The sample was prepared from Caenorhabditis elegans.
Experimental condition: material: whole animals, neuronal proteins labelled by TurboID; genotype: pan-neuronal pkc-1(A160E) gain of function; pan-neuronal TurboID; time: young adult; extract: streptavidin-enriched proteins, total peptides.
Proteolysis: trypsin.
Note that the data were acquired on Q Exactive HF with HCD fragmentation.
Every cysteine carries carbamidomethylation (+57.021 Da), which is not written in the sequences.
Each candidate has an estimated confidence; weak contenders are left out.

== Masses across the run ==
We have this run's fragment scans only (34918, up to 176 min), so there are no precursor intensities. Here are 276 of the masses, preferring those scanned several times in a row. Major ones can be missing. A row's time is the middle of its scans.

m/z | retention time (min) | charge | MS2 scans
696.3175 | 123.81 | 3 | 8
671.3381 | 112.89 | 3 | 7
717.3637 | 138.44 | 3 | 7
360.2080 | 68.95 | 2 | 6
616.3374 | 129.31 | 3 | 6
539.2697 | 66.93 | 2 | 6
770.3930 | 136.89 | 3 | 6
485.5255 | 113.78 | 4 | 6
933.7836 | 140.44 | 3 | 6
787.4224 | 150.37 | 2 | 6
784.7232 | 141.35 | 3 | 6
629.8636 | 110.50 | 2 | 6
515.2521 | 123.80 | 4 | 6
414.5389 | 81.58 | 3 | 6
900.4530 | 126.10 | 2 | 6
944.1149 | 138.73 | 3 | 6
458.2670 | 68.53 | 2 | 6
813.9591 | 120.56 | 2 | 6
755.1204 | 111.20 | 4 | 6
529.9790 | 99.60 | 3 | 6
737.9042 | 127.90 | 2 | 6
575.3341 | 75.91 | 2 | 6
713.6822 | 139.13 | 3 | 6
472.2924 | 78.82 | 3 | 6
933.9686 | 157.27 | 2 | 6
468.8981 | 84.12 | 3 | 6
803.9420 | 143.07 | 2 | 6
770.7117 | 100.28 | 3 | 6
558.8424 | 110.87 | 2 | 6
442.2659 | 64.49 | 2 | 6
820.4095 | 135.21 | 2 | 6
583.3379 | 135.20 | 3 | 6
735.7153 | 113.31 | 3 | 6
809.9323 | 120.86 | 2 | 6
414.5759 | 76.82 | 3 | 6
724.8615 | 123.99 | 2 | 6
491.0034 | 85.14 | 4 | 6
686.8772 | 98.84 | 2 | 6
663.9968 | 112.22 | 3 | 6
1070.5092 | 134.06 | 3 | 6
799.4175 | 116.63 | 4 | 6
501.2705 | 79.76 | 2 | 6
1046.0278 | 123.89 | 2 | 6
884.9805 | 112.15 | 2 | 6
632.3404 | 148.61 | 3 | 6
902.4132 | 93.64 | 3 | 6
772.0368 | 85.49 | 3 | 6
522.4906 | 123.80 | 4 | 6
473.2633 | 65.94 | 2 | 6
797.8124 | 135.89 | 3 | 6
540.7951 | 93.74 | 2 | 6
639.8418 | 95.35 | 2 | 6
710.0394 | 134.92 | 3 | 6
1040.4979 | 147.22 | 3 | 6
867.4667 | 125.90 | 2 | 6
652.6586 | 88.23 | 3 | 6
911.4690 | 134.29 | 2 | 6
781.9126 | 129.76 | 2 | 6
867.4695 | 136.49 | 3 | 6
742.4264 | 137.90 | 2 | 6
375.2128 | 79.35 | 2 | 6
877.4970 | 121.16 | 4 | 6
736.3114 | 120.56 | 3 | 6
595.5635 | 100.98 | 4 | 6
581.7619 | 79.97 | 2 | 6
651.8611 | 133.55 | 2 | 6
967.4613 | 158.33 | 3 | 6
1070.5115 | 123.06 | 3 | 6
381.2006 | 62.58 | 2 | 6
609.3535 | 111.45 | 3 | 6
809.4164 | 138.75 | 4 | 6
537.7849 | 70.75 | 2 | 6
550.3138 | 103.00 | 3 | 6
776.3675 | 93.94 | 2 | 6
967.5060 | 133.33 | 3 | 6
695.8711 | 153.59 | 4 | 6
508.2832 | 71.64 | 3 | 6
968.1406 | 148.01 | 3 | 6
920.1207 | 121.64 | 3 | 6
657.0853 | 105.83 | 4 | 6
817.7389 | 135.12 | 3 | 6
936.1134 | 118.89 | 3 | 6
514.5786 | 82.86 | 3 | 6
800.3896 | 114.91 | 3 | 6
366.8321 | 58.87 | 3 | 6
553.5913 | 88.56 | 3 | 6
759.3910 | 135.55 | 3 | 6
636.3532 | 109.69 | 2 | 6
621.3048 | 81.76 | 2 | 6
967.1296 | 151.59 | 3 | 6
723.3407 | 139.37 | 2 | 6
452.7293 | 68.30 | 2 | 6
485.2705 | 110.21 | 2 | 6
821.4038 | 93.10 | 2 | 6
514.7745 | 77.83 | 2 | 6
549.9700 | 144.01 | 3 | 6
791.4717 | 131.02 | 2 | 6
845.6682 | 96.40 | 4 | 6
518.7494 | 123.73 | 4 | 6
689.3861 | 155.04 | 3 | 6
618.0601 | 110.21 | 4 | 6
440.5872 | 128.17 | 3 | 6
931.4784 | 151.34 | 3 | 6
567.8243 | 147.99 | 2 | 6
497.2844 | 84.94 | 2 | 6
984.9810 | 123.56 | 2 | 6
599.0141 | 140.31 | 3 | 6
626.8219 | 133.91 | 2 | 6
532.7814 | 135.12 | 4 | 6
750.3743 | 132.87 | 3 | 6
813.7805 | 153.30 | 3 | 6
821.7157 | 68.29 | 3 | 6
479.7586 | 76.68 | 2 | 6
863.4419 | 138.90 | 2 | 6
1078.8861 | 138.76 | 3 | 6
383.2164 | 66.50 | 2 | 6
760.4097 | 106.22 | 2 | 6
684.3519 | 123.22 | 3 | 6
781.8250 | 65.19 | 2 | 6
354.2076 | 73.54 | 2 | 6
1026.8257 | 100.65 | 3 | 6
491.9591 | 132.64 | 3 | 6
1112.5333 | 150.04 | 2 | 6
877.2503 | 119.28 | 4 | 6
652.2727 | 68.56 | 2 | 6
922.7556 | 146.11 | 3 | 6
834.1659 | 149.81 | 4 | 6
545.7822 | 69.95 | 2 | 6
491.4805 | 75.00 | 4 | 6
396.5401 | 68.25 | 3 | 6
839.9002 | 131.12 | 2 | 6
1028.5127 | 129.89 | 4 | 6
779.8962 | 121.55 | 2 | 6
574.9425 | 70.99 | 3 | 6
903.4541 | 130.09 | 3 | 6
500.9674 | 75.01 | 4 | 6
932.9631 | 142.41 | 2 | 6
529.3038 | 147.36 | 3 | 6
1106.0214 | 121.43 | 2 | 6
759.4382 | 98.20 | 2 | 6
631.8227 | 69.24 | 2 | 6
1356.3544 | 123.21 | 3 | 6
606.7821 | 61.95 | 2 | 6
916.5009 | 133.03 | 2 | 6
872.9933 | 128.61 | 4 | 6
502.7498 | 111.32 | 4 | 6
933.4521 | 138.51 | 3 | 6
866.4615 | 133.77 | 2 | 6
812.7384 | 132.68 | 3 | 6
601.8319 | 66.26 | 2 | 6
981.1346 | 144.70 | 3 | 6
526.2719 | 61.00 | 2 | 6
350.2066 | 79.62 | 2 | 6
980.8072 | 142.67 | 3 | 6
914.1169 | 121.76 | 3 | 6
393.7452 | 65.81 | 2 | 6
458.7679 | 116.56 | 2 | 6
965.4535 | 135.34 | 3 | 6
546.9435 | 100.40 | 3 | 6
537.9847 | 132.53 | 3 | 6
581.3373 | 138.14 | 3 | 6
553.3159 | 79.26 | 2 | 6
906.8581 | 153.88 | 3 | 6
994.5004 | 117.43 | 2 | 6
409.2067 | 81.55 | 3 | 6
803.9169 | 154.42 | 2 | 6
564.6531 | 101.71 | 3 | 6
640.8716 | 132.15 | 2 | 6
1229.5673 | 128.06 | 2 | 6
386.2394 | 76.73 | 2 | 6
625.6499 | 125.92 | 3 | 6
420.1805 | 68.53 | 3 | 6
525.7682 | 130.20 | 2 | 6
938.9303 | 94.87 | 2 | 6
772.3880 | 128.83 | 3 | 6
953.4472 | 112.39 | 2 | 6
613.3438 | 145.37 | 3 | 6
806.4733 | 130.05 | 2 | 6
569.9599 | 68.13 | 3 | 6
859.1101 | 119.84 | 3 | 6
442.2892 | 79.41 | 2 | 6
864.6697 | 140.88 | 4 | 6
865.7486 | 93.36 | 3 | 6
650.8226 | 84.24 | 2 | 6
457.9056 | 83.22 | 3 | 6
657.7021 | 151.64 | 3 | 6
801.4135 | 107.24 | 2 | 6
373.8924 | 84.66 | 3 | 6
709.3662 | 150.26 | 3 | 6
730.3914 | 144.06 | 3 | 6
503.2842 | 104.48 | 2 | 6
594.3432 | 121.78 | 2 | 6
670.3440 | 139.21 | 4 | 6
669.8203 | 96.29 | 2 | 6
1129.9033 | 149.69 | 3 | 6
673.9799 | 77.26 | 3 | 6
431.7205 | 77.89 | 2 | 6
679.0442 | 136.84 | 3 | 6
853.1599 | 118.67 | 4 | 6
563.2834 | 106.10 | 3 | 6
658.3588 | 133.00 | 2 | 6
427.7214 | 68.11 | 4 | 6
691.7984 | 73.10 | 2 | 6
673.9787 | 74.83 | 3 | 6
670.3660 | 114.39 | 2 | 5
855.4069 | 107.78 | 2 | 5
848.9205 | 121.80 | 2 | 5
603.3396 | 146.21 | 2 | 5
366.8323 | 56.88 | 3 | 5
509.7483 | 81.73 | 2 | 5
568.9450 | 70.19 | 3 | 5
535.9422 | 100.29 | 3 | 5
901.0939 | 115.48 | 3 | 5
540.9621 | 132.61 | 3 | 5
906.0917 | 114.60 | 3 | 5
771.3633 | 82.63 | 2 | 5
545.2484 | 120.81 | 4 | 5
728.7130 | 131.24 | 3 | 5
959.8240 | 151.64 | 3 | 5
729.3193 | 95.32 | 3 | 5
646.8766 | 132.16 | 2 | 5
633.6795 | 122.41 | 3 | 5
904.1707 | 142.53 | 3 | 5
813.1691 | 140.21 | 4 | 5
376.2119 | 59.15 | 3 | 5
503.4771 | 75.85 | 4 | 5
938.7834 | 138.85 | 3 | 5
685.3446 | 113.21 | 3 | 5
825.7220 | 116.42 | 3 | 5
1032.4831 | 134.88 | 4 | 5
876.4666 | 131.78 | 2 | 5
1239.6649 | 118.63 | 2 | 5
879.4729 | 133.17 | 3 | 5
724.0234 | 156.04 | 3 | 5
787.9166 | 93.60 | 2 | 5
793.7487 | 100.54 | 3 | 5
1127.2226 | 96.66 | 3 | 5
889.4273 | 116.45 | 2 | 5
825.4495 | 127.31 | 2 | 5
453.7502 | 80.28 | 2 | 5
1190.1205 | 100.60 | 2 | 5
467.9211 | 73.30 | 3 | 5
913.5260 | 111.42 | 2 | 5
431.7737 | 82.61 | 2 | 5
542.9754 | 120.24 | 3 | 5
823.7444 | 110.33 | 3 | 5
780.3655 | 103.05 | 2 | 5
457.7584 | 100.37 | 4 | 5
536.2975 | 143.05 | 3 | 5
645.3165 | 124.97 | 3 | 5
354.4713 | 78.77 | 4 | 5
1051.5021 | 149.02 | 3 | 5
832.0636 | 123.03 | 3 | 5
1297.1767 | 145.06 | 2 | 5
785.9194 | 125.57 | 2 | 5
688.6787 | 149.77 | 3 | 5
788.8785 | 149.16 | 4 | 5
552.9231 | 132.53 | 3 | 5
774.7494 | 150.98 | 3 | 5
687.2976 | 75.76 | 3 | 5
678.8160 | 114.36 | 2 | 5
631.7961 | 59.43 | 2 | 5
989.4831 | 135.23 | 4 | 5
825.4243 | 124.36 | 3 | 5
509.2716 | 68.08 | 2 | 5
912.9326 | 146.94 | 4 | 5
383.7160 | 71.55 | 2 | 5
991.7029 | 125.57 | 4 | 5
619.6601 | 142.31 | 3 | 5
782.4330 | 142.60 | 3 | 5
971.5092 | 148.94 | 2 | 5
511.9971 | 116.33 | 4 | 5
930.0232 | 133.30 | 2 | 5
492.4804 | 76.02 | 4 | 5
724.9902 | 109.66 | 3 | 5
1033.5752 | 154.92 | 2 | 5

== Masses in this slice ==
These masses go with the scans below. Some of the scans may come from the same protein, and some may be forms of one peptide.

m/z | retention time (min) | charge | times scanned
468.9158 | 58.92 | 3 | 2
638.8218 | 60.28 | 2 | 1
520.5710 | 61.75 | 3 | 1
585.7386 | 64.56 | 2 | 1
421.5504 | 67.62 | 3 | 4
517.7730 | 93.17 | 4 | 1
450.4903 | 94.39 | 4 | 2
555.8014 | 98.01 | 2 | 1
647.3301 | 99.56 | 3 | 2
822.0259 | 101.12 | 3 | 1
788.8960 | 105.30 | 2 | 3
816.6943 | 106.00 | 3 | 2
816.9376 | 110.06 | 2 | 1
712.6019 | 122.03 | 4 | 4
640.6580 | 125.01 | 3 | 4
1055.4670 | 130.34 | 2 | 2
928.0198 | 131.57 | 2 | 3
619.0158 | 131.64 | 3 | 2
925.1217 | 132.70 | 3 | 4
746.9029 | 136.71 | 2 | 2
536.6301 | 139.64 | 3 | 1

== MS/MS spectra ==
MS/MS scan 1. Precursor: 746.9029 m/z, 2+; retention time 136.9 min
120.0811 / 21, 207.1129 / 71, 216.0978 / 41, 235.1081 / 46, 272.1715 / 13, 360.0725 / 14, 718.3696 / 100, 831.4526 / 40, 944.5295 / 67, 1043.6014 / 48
Assignment: SFSQVLLPWYPR (confident, 99%)
Fragment annotation:
* 120.0811 = immonium F
* 207.1129 = a2
* 216.0978 = int SQ
* 235.1081 = b2
* 272.1715 = y2
* 718.3696 = y5
* 831.4526 = y6
* 944.5295 = y7
* 1043.6014 = y8

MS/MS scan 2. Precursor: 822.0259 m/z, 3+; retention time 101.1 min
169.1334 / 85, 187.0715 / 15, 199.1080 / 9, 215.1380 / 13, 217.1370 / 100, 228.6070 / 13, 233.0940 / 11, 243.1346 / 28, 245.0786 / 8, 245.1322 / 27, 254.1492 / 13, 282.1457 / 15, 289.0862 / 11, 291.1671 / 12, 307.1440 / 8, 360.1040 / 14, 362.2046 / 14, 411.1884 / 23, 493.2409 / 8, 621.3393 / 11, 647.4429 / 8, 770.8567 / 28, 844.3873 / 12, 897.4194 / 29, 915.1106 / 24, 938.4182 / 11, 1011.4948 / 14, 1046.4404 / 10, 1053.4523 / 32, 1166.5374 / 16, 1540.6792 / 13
Assignment: LMESDNSFGP(ox)GFLDSDDKMASGK (probable, 85%)
Fragment annotation:
* 217.1370 = a2
* 245.1322 = b2
* 291.1671 = y3
* 362.2046 = y4
* 493.2409 = y5
* 621.3393 = y6
* 770.8567 = y15++
* 844.3873 = y16++
* 938.4182 = y9
* 1053.4523 = y10
* 1166.5374 = y11

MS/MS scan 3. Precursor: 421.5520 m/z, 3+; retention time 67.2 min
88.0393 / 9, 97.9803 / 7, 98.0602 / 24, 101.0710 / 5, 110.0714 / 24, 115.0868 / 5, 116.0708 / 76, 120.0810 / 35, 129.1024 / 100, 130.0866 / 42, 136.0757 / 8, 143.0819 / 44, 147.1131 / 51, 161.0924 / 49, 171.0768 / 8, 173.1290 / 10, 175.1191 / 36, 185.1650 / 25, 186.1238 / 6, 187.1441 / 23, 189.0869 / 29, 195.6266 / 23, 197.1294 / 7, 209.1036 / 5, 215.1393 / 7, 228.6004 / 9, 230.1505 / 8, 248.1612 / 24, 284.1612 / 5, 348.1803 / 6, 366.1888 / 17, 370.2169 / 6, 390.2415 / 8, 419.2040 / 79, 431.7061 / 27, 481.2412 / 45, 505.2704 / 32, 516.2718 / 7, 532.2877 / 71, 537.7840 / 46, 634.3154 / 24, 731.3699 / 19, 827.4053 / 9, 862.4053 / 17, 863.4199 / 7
Assignment: RFDLPEDSKR (probable, 90%)
Fragment annotation:
* 88.0393 = immonium D
* 120.0810 = immonium F
* 175.1191 = y1
* 195.6266 = y3++
* 366.1888 = y6++
* 390.2415 = y3
* 419.2040 = b3
* 505.2704 = y4
* 532.2877 = b4
* 634.3154 = y5
* 731.3699 = y6

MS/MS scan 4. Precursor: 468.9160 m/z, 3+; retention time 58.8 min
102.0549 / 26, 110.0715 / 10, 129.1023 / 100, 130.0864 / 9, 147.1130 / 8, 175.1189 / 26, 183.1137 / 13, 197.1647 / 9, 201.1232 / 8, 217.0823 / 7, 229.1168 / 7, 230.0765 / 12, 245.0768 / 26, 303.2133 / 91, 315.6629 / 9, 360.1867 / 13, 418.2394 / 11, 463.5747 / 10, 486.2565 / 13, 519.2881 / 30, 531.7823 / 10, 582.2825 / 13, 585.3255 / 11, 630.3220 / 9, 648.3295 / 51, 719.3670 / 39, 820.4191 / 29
Assignment: KIDEVTAETDKR (confident, 99%)
Fragment annotation:
* 102.0549 = immonium E
* 175.1189 = y1
* 183.1137 = int VT-H2O
* 201.1232 = int VT
* 217.0823 = int TD
* 229.1168 = int ID
* 245.0768 = int DE
* 303.2133 = y2
* 315.6629 = y5-H2O++
* 360.1867 = y6++
* 418.2394 = y3
* 486.2565 = b4
* 519.2881 = y4
* 582.2825 = y10++
* 585.3255 = b5
* 630.3220 = y5-H2O
* 648.3295 = y5
* 719.3670 = y6
* 820.4191 = y7

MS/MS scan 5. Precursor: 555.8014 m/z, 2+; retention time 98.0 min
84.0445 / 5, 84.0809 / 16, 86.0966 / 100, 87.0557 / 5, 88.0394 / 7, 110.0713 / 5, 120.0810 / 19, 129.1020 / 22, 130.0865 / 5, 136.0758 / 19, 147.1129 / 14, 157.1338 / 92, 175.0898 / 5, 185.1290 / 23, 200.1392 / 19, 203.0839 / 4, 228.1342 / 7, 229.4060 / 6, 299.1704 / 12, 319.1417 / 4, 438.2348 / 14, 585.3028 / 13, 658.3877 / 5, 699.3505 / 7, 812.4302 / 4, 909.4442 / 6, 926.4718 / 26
Assignment: AININFGYAK (confident, 99%)
Fragment annotation:
* 84.0809 = immonium K-NH3
* 86.0966 = immonium L/I
* 87.0557 = immonium N
* 120.0810 = immonium F
* 129.1020 = y1-H2O
* 130.0865 = y1-NH3
* 136.0758 = immonium Y
* 147.1129 = y1
* 157.1338 = a2
* 185.1290 = b2
* 200.1392 = y2-H2O
* 228.1342 = int IN
* 299.1704 = b3
* 319.1417 = int NFG
* 438.2348 = y4
* 585.3028 = y5
* 699.3505 = y6
* 812.4302 = y7
* 909.4442 = y8-NH3
* 926.4718 = y8

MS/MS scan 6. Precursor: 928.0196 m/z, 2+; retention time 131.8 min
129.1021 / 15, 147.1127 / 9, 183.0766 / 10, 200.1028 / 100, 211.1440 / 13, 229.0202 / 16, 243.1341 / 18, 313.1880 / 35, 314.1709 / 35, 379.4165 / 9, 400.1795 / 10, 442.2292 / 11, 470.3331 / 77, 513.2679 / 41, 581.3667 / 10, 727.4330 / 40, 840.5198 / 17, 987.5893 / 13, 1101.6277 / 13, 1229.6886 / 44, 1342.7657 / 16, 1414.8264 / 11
Assignment: AQIEAIQNFIGAEPLIK (confident, 99%)
Fragment annotation:
* 129.1021 = y1-H2O
* 147.1127 = y1
* 183.0766 = b2-NH3
* 200.1028 = b2
* 211.1440 = int PL
* 243.1341 = int IE
* 313.1880 = b3
* 314.1709 = int IEA
* 442.2292 = b4
* 470.3331 = y4
* 513.2679 = b5
* 581.3667 = y5-H2O
* 727.4330 = y7
* 840.5198 = y8
* 987.5893 = y9
* 1101.6277 = y10
* 1229.6886 = y11
* 1342.7657 = y12

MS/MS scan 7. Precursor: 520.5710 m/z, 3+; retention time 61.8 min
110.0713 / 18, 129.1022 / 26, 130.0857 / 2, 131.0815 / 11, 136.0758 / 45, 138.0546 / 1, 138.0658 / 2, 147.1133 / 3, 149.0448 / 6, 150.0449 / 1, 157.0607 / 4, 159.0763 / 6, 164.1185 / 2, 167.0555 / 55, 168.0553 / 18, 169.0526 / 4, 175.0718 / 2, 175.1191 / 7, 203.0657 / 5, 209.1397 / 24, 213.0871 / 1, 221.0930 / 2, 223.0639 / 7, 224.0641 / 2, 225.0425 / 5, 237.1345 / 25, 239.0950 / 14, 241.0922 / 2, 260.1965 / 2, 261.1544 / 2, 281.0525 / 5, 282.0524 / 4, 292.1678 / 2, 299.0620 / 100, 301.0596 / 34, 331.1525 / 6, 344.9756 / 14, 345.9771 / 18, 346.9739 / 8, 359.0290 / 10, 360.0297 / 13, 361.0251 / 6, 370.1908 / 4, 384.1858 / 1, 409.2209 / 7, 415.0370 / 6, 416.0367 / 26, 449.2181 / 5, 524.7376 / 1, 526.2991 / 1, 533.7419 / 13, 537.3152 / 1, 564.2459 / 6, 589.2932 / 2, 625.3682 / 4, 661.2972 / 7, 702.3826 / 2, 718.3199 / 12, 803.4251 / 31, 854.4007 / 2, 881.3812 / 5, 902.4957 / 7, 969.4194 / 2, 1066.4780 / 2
Assignment: SDYKPDDSDKSFR (probable, 90%)
Fragment annotation:
* 136.0758 = immonium Y
* 175.0718 = a2
* 175.1191 = y1
* 203.0657 = b2
* 370.1908 = y6++
* 409.2209 = y3
* 524.7376 = y9-H2O++
* 533.7419 = y9++
* 537.3152 = y4
* 854.4007 = y7
* 969.4194 = y8
* 1066.4780 = y9
Apparently also in the isolation window: HVTISTPER (2+, m/z 520.28): b2 237.1345, y5 589.2932, y6 702.3826, y7 803.4251, y8 902.4957

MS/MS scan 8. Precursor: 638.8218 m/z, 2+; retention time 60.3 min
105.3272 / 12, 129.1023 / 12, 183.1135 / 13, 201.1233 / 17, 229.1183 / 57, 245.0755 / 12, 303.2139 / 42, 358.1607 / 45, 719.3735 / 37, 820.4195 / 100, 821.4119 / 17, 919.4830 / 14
Compared with scan 4, the neutral mass is about 128.10 Da lighter. Recurring here: scan 4's y2, y6 and y7. Moved by the same mass: scan 4's b4 to 358.1607 (b3 here).
Assignment: IDEVTAETDKR (confident, 99%)
Fragment annotation:
* 201.1233 = a2
* 229.1183 = b2
* 245.0755 = int DE
* 303.2139 = y2
* 358.1607 = b3
* 719.3735 = y6
* 820.4195 = y7
* 919.4830 = y8

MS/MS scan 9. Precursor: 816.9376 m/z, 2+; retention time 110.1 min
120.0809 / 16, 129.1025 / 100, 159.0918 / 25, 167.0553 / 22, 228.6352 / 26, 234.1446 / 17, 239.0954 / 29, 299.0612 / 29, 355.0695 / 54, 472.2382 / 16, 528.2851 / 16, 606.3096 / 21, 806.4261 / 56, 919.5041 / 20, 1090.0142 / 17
Assignment: (ac)-ATKEELLSLGLSDSK (probable, 90%)
Fragment annotation:
* 129.1025 = y1-H2O
* 234.1446 = y2
* 472.2382 = b4
* 606.3096 = y6
* 806.4261 = y8
* 919.5041 = y9

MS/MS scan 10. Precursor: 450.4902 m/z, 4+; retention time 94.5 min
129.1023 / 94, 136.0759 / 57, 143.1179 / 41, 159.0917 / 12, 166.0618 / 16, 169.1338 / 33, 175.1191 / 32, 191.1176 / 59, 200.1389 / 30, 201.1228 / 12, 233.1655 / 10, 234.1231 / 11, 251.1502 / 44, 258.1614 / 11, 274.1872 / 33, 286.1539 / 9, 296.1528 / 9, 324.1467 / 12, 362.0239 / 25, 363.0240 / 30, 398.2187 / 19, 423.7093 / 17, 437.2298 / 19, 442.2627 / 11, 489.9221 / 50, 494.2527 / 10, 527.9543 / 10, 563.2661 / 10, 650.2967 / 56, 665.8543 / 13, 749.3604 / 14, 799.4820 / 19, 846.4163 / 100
Assignment: AFIHWVAKPVSCEVR (confident, 99%)
Fragment annotation:
* 159.0917 = immonium W
* 175.1191 = y1
* 191.1176 = a2
* 200.1389 = int AK
* 251.1502 = int IH
* 258.1614 = int WV-CO
* 274.1872 = y2
* 286.1539 = int WV
* 296.1528 = int HW-CO
* 324.1467 = int HW
* 398.2187 = int FIH
* 423.7093 = y7++
* 437.2298 = int IHW
* 489.9221 = y12+++
* 494.2527 = int HWVA
* 563.2661 = y4
* 650.2967 = y5
* 665.8543 = y11++
* 749.3604 = y6
* 846.4163 = y7

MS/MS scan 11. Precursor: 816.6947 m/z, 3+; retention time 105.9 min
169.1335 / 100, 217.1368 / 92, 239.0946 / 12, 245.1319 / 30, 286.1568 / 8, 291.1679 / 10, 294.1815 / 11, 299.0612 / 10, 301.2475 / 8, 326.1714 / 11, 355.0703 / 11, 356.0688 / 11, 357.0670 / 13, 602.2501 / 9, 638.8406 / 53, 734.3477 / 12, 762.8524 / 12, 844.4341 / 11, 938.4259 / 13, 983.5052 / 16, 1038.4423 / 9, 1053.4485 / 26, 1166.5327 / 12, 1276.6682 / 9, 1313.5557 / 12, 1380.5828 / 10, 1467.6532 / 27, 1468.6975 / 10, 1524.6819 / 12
Compared with scan 2, the neutral mass is about 15.99 Da lighter. Recurring here: scan 2's b2, y3, y9, y10 and y11. Shifted by that mass, divided by the ion's charge: that scan's y15++ to 762.8524.
Assignment: LMESDNSFGPGFLDSDDKMASGK (probable, 90%)
Fragment annotation:
* 217.1368 = a2
* 245.1319 = b2
* 291.1679 = y3
* 734.3477 = y14++
* 762.8524 = y15++
* 938.4259 = y9
* 1053.4485 = y10
* 1166.5327 = y11
* 1467.6532 = y14
* 1524.6819 = y15

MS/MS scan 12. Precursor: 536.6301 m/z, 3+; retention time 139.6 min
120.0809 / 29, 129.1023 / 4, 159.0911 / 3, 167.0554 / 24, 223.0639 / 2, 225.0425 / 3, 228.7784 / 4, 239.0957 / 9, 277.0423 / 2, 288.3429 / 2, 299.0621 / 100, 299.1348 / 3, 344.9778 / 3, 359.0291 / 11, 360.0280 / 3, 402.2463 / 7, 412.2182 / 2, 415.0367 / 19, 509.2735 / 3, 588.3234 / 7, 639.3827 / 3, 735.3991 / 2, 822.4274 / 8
Assignment: KVPSNLFSFWLNR (probable, 90%)
Fragment annotation:
* 120.0809 = immonium F
* 159.0911 = immonium W
* 299.1348 = int PSN
* 402.2463 = y3
* 412.2182 = int PSNL
* 509.2735 = b5-NH3
* 588.3234 = y4
* 639.3827 = b6
* 735.3991 = y5
* 822.4274 = y6

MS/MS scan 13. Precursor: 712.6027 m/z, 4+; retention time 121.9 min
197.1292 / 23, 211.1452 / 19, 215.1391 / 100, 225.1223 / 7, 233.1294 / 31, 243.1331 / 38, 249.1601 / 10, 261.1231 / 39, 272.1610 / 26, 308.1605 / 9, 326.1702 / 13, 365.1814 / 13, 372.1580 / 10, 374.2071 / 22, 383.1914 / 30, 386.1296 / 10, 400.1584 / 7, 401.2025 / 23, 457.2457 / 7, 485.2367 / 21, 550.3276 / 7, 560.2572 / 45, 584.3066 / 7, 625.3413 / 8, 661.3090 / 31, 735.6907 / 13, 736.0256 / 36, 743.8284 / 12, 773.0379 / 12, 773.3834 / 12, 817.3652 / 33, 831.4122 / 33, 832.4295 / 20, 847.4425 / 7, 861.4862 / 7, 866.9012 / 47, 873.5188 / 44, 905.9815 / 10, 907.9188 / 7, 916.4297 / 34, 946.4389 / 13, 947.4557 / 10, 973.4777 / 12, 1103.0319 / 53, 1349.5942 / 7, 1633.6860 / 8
Assignment: EITGIEPYLVVFHDCKDGITPCQR (confident, 99%)
Fragment annotation:
* 215.1391 = a2
* 225.1223 = b2-H2O
* 233.1294 = int PY-CO
* 243.1331 = b2
* 261.1231 = int PY
* 272.1610 = int ITG
* 326.1702 = b3-H2O
* 374.2071 = int PYL
* 383.1914 = b4-H2O
* 400.1584 = int FHD
* 401.2025 = b4
* 560.2572 = y4
* 661.3090 = y5
* 735.6907 = y18+++
* 743.8284 = y12++
* 817.3652 = y13++
* 831.4122 = y7
* 866.9012 = y14++
* 907.9188 = y15-NH3++
* 916.4297 = y15++
* 946.4389 = y8
* 1103.0319 = y18++
* 1349.5942 = y11

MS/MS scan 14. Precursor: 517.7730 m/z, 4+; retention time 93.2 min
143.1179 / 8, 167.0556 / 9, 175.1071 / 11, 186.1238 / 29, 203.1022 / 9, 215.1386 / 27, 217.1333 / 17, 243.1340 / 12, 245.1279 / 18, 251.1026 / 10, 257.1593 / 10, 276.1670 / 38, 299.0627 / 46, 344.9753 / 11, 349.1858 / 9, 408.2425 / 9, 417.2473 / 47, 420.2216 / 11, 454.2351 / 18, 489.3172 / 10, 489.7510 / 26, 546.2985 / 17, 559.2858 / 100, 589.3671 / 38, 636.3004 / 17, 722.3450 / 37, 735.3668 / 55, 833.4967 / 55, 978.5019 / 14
Assignment: KTYDAGVIELAGKYPGETR (probable, 90%)
Fragment annotation:
* 186.1238 = int GK
* 215.1386 = int IE-CO
* 243.1340 = int IE
* 257.1593 = int AGK
* 276.1670 = y2
* 349.1858 = int GKY
* 420.2216 = int AGKY
* 454.2351 = y8++
* 489.7510 = y9++
* 546.2985 = y10++
* 559.2858 = y5
* 636.3004 = b6
* 722.3450 = y6
* 735.3668 = b7
* 978.5019 = y9

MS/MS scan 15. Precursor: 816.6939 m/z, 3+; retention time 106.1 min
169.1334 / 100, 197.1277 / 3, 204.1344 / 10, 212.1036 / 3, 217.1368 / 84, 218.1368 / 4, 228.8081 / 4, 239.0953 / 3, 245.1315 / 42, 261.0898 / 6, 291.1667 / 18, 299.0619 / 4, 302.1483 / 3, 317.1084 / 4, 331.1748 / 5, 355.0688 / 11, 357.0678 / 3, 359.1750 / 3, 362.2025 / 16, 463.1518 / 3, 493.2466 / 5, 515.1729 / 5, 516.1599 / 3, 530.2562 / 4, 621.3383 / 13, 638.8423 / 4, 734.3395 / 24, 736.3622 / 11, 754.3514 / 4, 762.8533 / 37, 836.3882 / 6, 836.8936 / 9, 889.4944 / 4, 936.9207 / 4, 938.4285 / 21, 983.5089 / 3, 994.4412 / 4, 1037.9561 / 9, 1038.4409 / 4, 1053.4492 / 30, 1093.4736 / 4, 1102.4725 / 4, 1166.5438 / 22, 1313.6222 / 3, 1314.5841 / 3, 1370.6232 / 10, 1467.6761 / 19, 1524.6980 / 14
Same precursor as scan 11 and at about the same time. The peaks in common include scan 11's y3, y9, y10, y11, y14, y14++, y15 and y15++.
Assignment: LMESDNSFGPGFLDSDDKMASGK (confident, 99%)
Fragment annotation:
* 204.1344 = y2
* 212.1036 = int GPG
* 217.1368 = a2
* 245.1315 = b2
* 261.0898 = int ME
* 291.1667 = y3
* 302.1483 = int FGP
* 317.1084 = int SDN
* 362.2025 = y4
* 463.1518 = int MESD
* 493.2466 = y5
* 621.3383 = y6
* 734.3395 = y14++
* 736.3622 = y7
* 762.8533 = y15++
* 836.3882 = y16++
* 836.8936 = y16++ iso1
* 936.9207 = y18++
* 938.4285 = y9
* 994.4412 = y19++
* 1037.9561 = y20++
* 1053.4492 = y10
* 1093.4736 = y21-H2O++
* 1102.4725 = y21++
* 1166.5438 = y11
* 1370.6232 = y13
* 1467.6761 = y14
* 1524.6980 = y15

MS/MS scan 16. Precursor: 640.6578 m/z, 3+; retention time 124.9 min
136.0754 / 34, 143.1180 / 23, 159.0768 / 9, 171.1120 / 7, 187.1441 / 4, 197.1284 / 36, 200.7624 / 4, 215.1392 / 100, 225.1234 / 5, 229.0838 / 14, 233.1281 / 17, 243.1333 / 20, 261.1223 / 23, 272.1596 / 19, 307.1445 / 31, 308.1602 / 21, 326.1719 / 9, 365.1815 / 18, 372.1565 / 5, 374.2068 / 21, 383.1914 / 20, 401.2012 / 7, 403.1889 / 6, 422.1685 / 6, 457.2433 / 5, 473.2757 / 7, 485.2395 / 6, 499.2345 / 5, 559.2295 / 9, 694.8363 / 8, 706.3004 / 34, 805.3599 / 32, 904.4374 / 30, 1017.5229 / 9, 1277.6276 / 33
Against scan 13, the neutral mass is about 927.43 Da lighter. Shared peaks include scan 13's b2 and b4. Shifted by that mass, divided by the ion's charge: scan 13's y11 to 422.1685 (y3 here), y14++ to 403.1889 (y6++ here).
Assignment: EITGIEPYLVVFHDCK (confident, 99%)
Fragment annotation:
* 136.0754 = immonium Y
* 143.1180 = int GI-CO
* 159.0768 = int TG
* 171.1120 = int GI
* 215.1392 = a2
* 225.1234 = b2-H2O
* 233.1281 = int PY-CO
* 243.1333 = b2
* 261.1223 = int PY
* 272.1596 = int ITG
* 307.1445 = y2
* 326.1719 = b3-H2O
* 374.2068 = int PYL
* 383.1914 = b4-H2O
* 401.2012 = b4
* 403.1889 = y6++
* 422.1685 = y3
* 473.2757 = int PYLV
* 559.2295 = y4
* 694.8363 = y11-H2O++
* 706.3004 = y5
* 805.3599 = y6
* 904.4374 = y7
* 1017.5229 = y8
* 1277.6276 = y10

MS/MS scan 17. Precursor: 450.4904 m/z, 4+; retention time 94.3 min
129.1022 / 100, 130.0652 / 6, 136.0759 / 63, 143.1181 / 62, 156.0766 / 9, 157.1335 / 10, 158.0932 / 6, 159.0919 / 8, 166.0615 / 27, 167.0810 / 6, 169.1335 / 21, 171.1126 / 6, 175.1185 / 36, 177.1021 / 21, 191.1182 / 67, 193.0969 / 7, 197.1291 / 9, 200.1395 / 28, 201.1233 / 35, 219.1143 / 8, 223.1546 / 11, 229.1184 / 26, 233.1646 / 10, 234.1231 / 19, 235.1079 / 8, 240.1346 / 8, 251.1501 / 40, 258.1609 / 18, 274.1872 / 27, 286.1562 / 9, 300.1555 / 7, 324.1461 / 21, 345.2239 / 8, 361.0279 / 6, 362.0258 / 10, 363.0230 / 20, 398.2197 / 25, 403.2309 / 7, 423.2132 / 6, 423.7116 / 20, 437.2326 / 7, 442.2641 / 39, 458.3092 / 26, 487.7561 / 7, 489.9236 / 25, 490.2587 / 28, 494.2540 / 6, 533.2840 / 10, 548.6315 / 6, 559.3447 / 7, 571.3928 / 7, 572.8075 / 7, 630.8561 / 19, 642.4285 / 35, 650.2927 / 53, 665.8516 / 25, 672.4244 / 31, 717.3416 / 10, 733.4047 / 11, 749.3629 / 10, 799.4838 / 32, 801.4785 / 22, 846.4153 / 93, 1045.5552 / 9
Same precursor as scan 10 and at about the same time. Recurring here: that scan's y1, y2, y5, y6, y7, y7++, y11++ and y12+++.
Assignment: AFIHWVAKPVSCEVR (confident, 99%)
Fragment annotation:
* 158.0932 = y1-NH3
* 159.0919 = immonium W
* 175.1185 = y1
* 191.1182 = a2
* 219.1143 = b2
* 274.1872 = y2
* 398.2197 = int FIH
* 403.2309 = y3
* 423.2132 = int HWV
* 423.7116 = y7++
* 437.2326 = int IHW
* 487.7561 = y8++
* 489.9236 = y12+++
* 490.2587 = y12+++ iso1
* 494.2540 = int HWVA
* 572.8075 = y10++
* 650.2927 = y5
* 665.8516 = y11++
* 749.3629 = y6
* 846.4153 = y7
* 1045.5552 = y9

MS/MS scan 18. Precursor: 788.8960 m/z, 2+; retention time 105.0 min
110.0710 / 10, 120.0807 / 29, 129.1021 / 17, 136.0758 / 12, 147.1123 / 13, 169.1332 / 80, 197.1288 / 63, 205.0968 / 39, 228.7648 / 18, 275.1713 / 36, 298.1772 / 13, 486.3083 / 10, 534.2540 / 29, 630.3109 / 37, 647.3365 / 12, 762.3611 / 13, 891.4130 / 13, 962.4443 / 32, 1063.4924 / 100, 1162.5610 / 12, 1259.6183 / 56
Assignment: FGLPVTAEDLGSDGAK (confident, 99%)
Fragment annotation:
* 120.0807 = immonium F
* 129.1021 = y1-H2O
* 147.1123 = y1
* 169.1332 = int PV-CO
* 197.1288 = int PV
* 205.0968 = b2
* 275.1713 = y3
* 298.1772 = int PVT
* 534.2540 = y6
* 630.3109 = y13++
* 647.3365 = y7
* 762.3611 = y8
* 891.4130 = y9
* 962.4443 = y10
* 1063.4924 = y11
* 1162.5610 = y12
* 1259.6183 = y13

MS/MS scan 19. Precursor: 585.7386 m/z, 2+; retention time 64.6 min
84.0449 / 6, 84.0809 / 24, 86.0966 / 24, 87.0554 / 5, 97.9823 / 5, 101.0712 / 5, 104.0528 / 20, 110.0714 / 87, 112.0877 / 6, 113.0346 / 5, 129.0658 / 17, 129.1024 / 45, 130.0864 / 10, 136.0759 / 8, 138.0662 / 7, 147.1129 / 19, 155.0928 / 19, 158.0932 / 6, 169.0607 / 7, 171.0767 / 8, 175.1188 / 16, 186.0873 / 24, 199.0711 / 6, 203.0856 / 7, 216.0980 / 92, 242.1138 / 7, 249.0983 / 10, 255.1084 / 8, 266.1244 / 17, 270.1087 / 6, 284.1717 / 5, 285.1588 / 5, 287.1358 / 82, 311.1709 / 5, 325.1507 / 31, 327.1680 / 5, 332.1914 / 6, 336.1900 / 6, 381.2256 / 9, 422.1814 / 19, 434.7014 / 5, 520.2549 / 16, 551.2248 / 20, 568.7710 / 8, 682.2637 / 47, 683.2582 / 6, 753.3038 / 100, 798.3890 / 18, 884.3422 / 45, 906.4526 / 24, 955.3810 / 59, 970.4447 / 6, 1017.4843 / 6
Assignment: TNAMAMESCR (confident, 99%)
Fragment annotation:
* 84.0449 = immonium E-H2O
* 87.0554 = immonium N
* 104.0528 = immonium M
* 112.0877 = immonium R-NH3
* 158.0932 = y1-NH3
* 175.1188 = y1
* 186.0873 = int NA
* 199.0711 = b2-NH3
* 203.0856 = int AM
* 216.0980 = b2
* 270.1087 = b3-NH3
* 287.1358 = b3
* 422.1814 = y3
* 551.2248 = y4
* 682.2637 = y5
* 753.3038 = y6
* 884.3422 = y7
* 955.3810 = y8

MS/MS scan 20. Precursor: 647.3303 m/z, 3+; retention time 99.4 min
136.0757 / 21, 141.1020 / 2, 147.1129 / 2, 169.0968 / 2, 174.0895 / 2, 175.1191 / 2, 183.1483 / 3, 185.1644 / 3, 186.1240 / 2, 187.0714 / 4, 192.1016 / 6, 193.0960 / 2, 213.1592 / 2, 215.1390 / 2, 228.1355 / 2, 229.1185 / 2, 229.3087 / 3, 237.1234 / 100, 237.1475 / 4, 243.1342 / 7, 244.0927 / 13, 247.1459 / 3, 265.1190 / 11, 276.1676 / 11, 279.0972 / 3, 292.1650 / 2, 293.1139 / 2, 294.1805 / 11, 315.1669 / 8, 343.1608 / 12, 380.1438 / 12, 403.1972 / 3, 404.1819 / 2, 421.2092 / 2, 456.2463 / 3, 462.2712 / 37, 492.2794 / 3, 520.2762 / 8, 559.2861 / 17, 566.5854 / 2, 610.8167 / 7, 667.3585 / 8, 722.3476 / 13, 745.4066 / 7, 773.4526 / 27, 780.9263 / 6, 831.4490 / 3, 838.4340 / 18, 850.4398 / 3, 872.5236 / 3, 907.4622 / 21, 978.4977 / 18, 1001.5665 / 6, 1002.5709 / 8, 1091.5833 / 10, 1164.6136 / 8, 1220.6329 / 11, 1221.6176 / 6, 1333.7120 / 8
Relative to scan 14, this peptide measures about 128.09 Da lighter. Shared peaks include that scan's y2, y5, y6 and y9.
Assignment: TYDAGVIELAGKYPGETR (confident, 99%)
Fragment annotation:
* 136.0757 = immonium Y
* 175.1191 = y1
* 185.1644 = int VI-CO
* 186.1240 = int GK
* 187.0714 = int DA
* 213.1592 = int VI
* 215.1390 = int IE-CO
* 228.1355 = int AGV
* 237.1234 = a2
* 243.1342 = int IE
* 244.0927 = int DAG
* 265.1190 = b2
* 276.1676 = y2
* 279.0972 = int YD
* 343.1608 = int DAGV
* 380.1438 = b3
* 559.2861 = y5
* 610.8167 = y11++
* 667.3585 = y12++
* 722.3476 = y6
* 745.4066 = y14++
* 780.9263 = y15++
* 838.4340 = y16++
* 850.4398 = y7
* 907.4622 = y8
* 978.4977 = y9
* 1091.5833 = y10
* 1220.6329 = y11
* 1333.7120 = y12
Apparently also in the isolation window: KYEVPTIPAFK (2+, m/z 646.87): y1 147.1129, b2 292.1650, y2 294.1805, b3 421.2092, y4 462.2712, b4 520.2762, y7 773.4526, y8 872.5236, y9 1001.5665

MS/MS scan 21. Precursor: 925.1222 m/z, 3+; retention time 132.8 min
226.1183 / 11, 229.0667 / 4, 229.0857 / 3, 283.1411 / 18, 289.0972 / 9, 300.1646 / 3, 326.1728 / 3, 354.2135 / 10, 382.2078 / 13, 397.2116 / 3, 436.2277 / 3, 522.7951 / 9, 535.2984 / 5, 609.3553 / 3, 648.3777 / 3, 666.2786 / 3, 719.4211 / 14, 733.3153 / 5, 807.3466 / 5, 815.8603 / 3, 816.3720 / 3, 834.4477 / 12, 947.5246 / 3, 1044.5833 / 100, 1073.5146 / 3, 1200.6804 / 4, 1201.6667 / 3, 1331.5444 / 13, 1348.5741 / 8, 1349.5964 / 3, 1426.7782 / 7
Assignment: QCPNIHPDWEAPQGVPIDAIVFGGR (probable, 90%)
Fragment annotation:
* 226.1183 = int PQ
* 283.1411 = int PQG
* 289.0972 = b2
* 326.1728 = int PID
* 382.2078 = int PQGV
* 436.2277 = y4
* 522.7951 = y10++
* 535.2984 = y5
* 648.3777 = y6
* 666.2786 = b11-NH3++
* 719.4211 = y7
* 733.3153 = b6-NH3
* 807.3466 = b14-NH3++
* 815.8603 = b14++
* 834.4477 = y8
* 947.5246 = y9
* 1044.5833 = y10
* 1200.6804 = y12
* 1331.5444 = b11-NH3
* 1348.5741 = b11

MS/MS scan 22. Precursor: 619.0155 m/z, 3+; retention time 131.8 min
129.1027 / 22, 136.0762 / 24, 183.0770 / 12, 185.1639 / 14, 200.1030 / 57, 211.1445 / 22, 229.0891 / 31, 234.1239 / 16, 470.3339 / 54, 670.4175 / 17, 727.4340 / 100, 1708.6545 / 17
The same neutral mass as scan 6, in a different charge state and at about the same time. Shared peaks include scan 6's b2, y4 and y7.
Assignment: AQIEAIQNFIGAEPLIK (probable, 90%)
Fragment annotation:
* 129.1027 = y1-H2O
* 183.0770 = b2-NH3
* 200.1030 = b2
* 211.1445 = int PL
* 470.3339 = y4
* 670.4175 = y6
* 727.4340 = y7

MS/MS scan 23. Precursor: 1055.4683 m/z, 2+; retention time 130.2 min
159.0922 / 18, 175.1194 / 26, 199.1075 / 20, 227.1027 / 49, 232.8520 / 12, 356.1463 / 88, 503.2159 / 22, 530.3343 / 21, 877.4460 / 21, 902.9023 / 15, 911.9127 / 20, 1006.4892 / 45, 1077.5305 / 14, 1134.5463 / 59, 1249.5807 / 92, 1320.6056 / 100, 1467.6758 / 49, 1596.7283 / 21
Assignment: EASPEEFADGAETMDELLR (confident, 99%)
Fragment annotation:
* 175.1194 = y1
* 199.1075 = int PE-CO
* 227.1027 = int PE
* 356.1463 = int PEE
* 503.2159 = int PEEF
* 530.3343 = y4
* 877.4460 = y7
* 902.9023 = y16-H2O++
* 911.9127 = y16++
* 1006.4892 = y8
* 1077.5305 = y9
* 1134.5463 = y10
* 1249.5807 = y11
* 1320.6056 = y12
* 1467.6758 = y13
* 1596.7283 = y14

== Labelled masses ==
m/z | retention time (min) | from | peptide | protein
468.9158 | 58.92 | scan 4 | KIDEVTAETDKR | SAP domain-containing protein (Q9N3G0)
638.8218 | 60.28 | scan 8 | IDEVTAETDKR | SAP domain-containing protein (Q9N3G0)
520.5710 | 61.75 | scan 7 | SDYKPDDSDKSFR | qars-1
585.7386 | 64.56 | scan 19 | TNAMAMESCR | pck-1
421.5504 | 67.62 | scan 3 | RFDLPEDSKR | SAP domain-containing protein (Q9N3G0)
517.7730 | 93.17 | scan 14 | KTYDAGVIELAGKYPGETR | ttr-2
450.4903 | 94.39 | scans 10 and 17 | AFIHWVAKPVSCEVR | qars-1
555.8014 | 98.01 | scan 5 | AININFGYAK | qars-1
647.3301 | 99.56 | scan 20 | TYDAGVIELAGKYPGETR | ttr-2
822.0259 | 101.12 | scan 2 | LMESDNSFGP(ox)GFLDSDDKMASGK | ttr-2
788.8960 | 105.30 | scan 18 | FGLPVTAEDLGSDGAK | SAP domain-containing protein (Q9N3G0)
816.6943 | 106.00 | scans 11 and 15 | LMESDNSFGPGFLDSDDKMASGK | ttr-2
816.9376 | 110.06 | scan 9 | (ac)-ATKEELLSLGLSDSK | qars-1
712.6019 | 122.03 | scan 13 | EITGIEPYLVVFHDCKDGITPCQR | ttr-2
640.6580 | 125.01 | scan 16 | EITGIEPYLVVFHDCK | ttr-2
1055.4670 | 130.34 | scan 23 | EASPEEFADGAETMDELLR | qars-1
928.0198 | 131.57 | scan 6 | AQIEAIQNFIGAEPLIK | asp-4
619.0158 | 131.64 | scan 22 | AQIEAIQNFIGAEPLIK | asp-4
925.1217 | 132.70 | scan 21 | QCPNIHPDWEAPQGVPIDAIVFGGR | pck-1
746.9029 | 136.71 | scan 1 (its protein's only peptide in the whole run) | SFSQVLLPWYPR | nduc-2 (rests on one peptide)
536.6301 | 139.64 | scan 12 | KVPSNLFSFWLNR | asp-4

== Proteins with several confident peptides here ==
- Scans 2, 11, 13, 14, 15, 16 and 20: 5 peptides of Transthyretin-like protein 2 (ttr-2, P34500). These scans cover residues 47-69, 84-107 and 126-144 of its 148 residues.
- Scans 3, 4, 8 and 18: 4 peptides of SAP domain-containing protein (CELE_Y53G8AR.6, Q9N3G0). These scans cover residues 115-126, 132-147 and 153-162 of its 253 residues.
- Scans 5, 7, 9, 10, 17 and 23: 5 peptides of Probable glutamine--tRNA ligase (qars-1, O62431). These scans cover residues 2-16, 214-232, 289-298, 625-637 and 685-699 of its 786 residues.
- Scans 6, 12 and 22: 2 peptides of Aspartic protease 4 (asp-4, Q21966). These scans cover residues 227-239 and 309-325 of its 444 residues.
- Scans 19 and 21: 2 peptides of Phosphoenolpyruvate carboxykinase [GTP] (pck-1, O44906). These scans cover residues 361-370 and 440-464 of its 651 residues.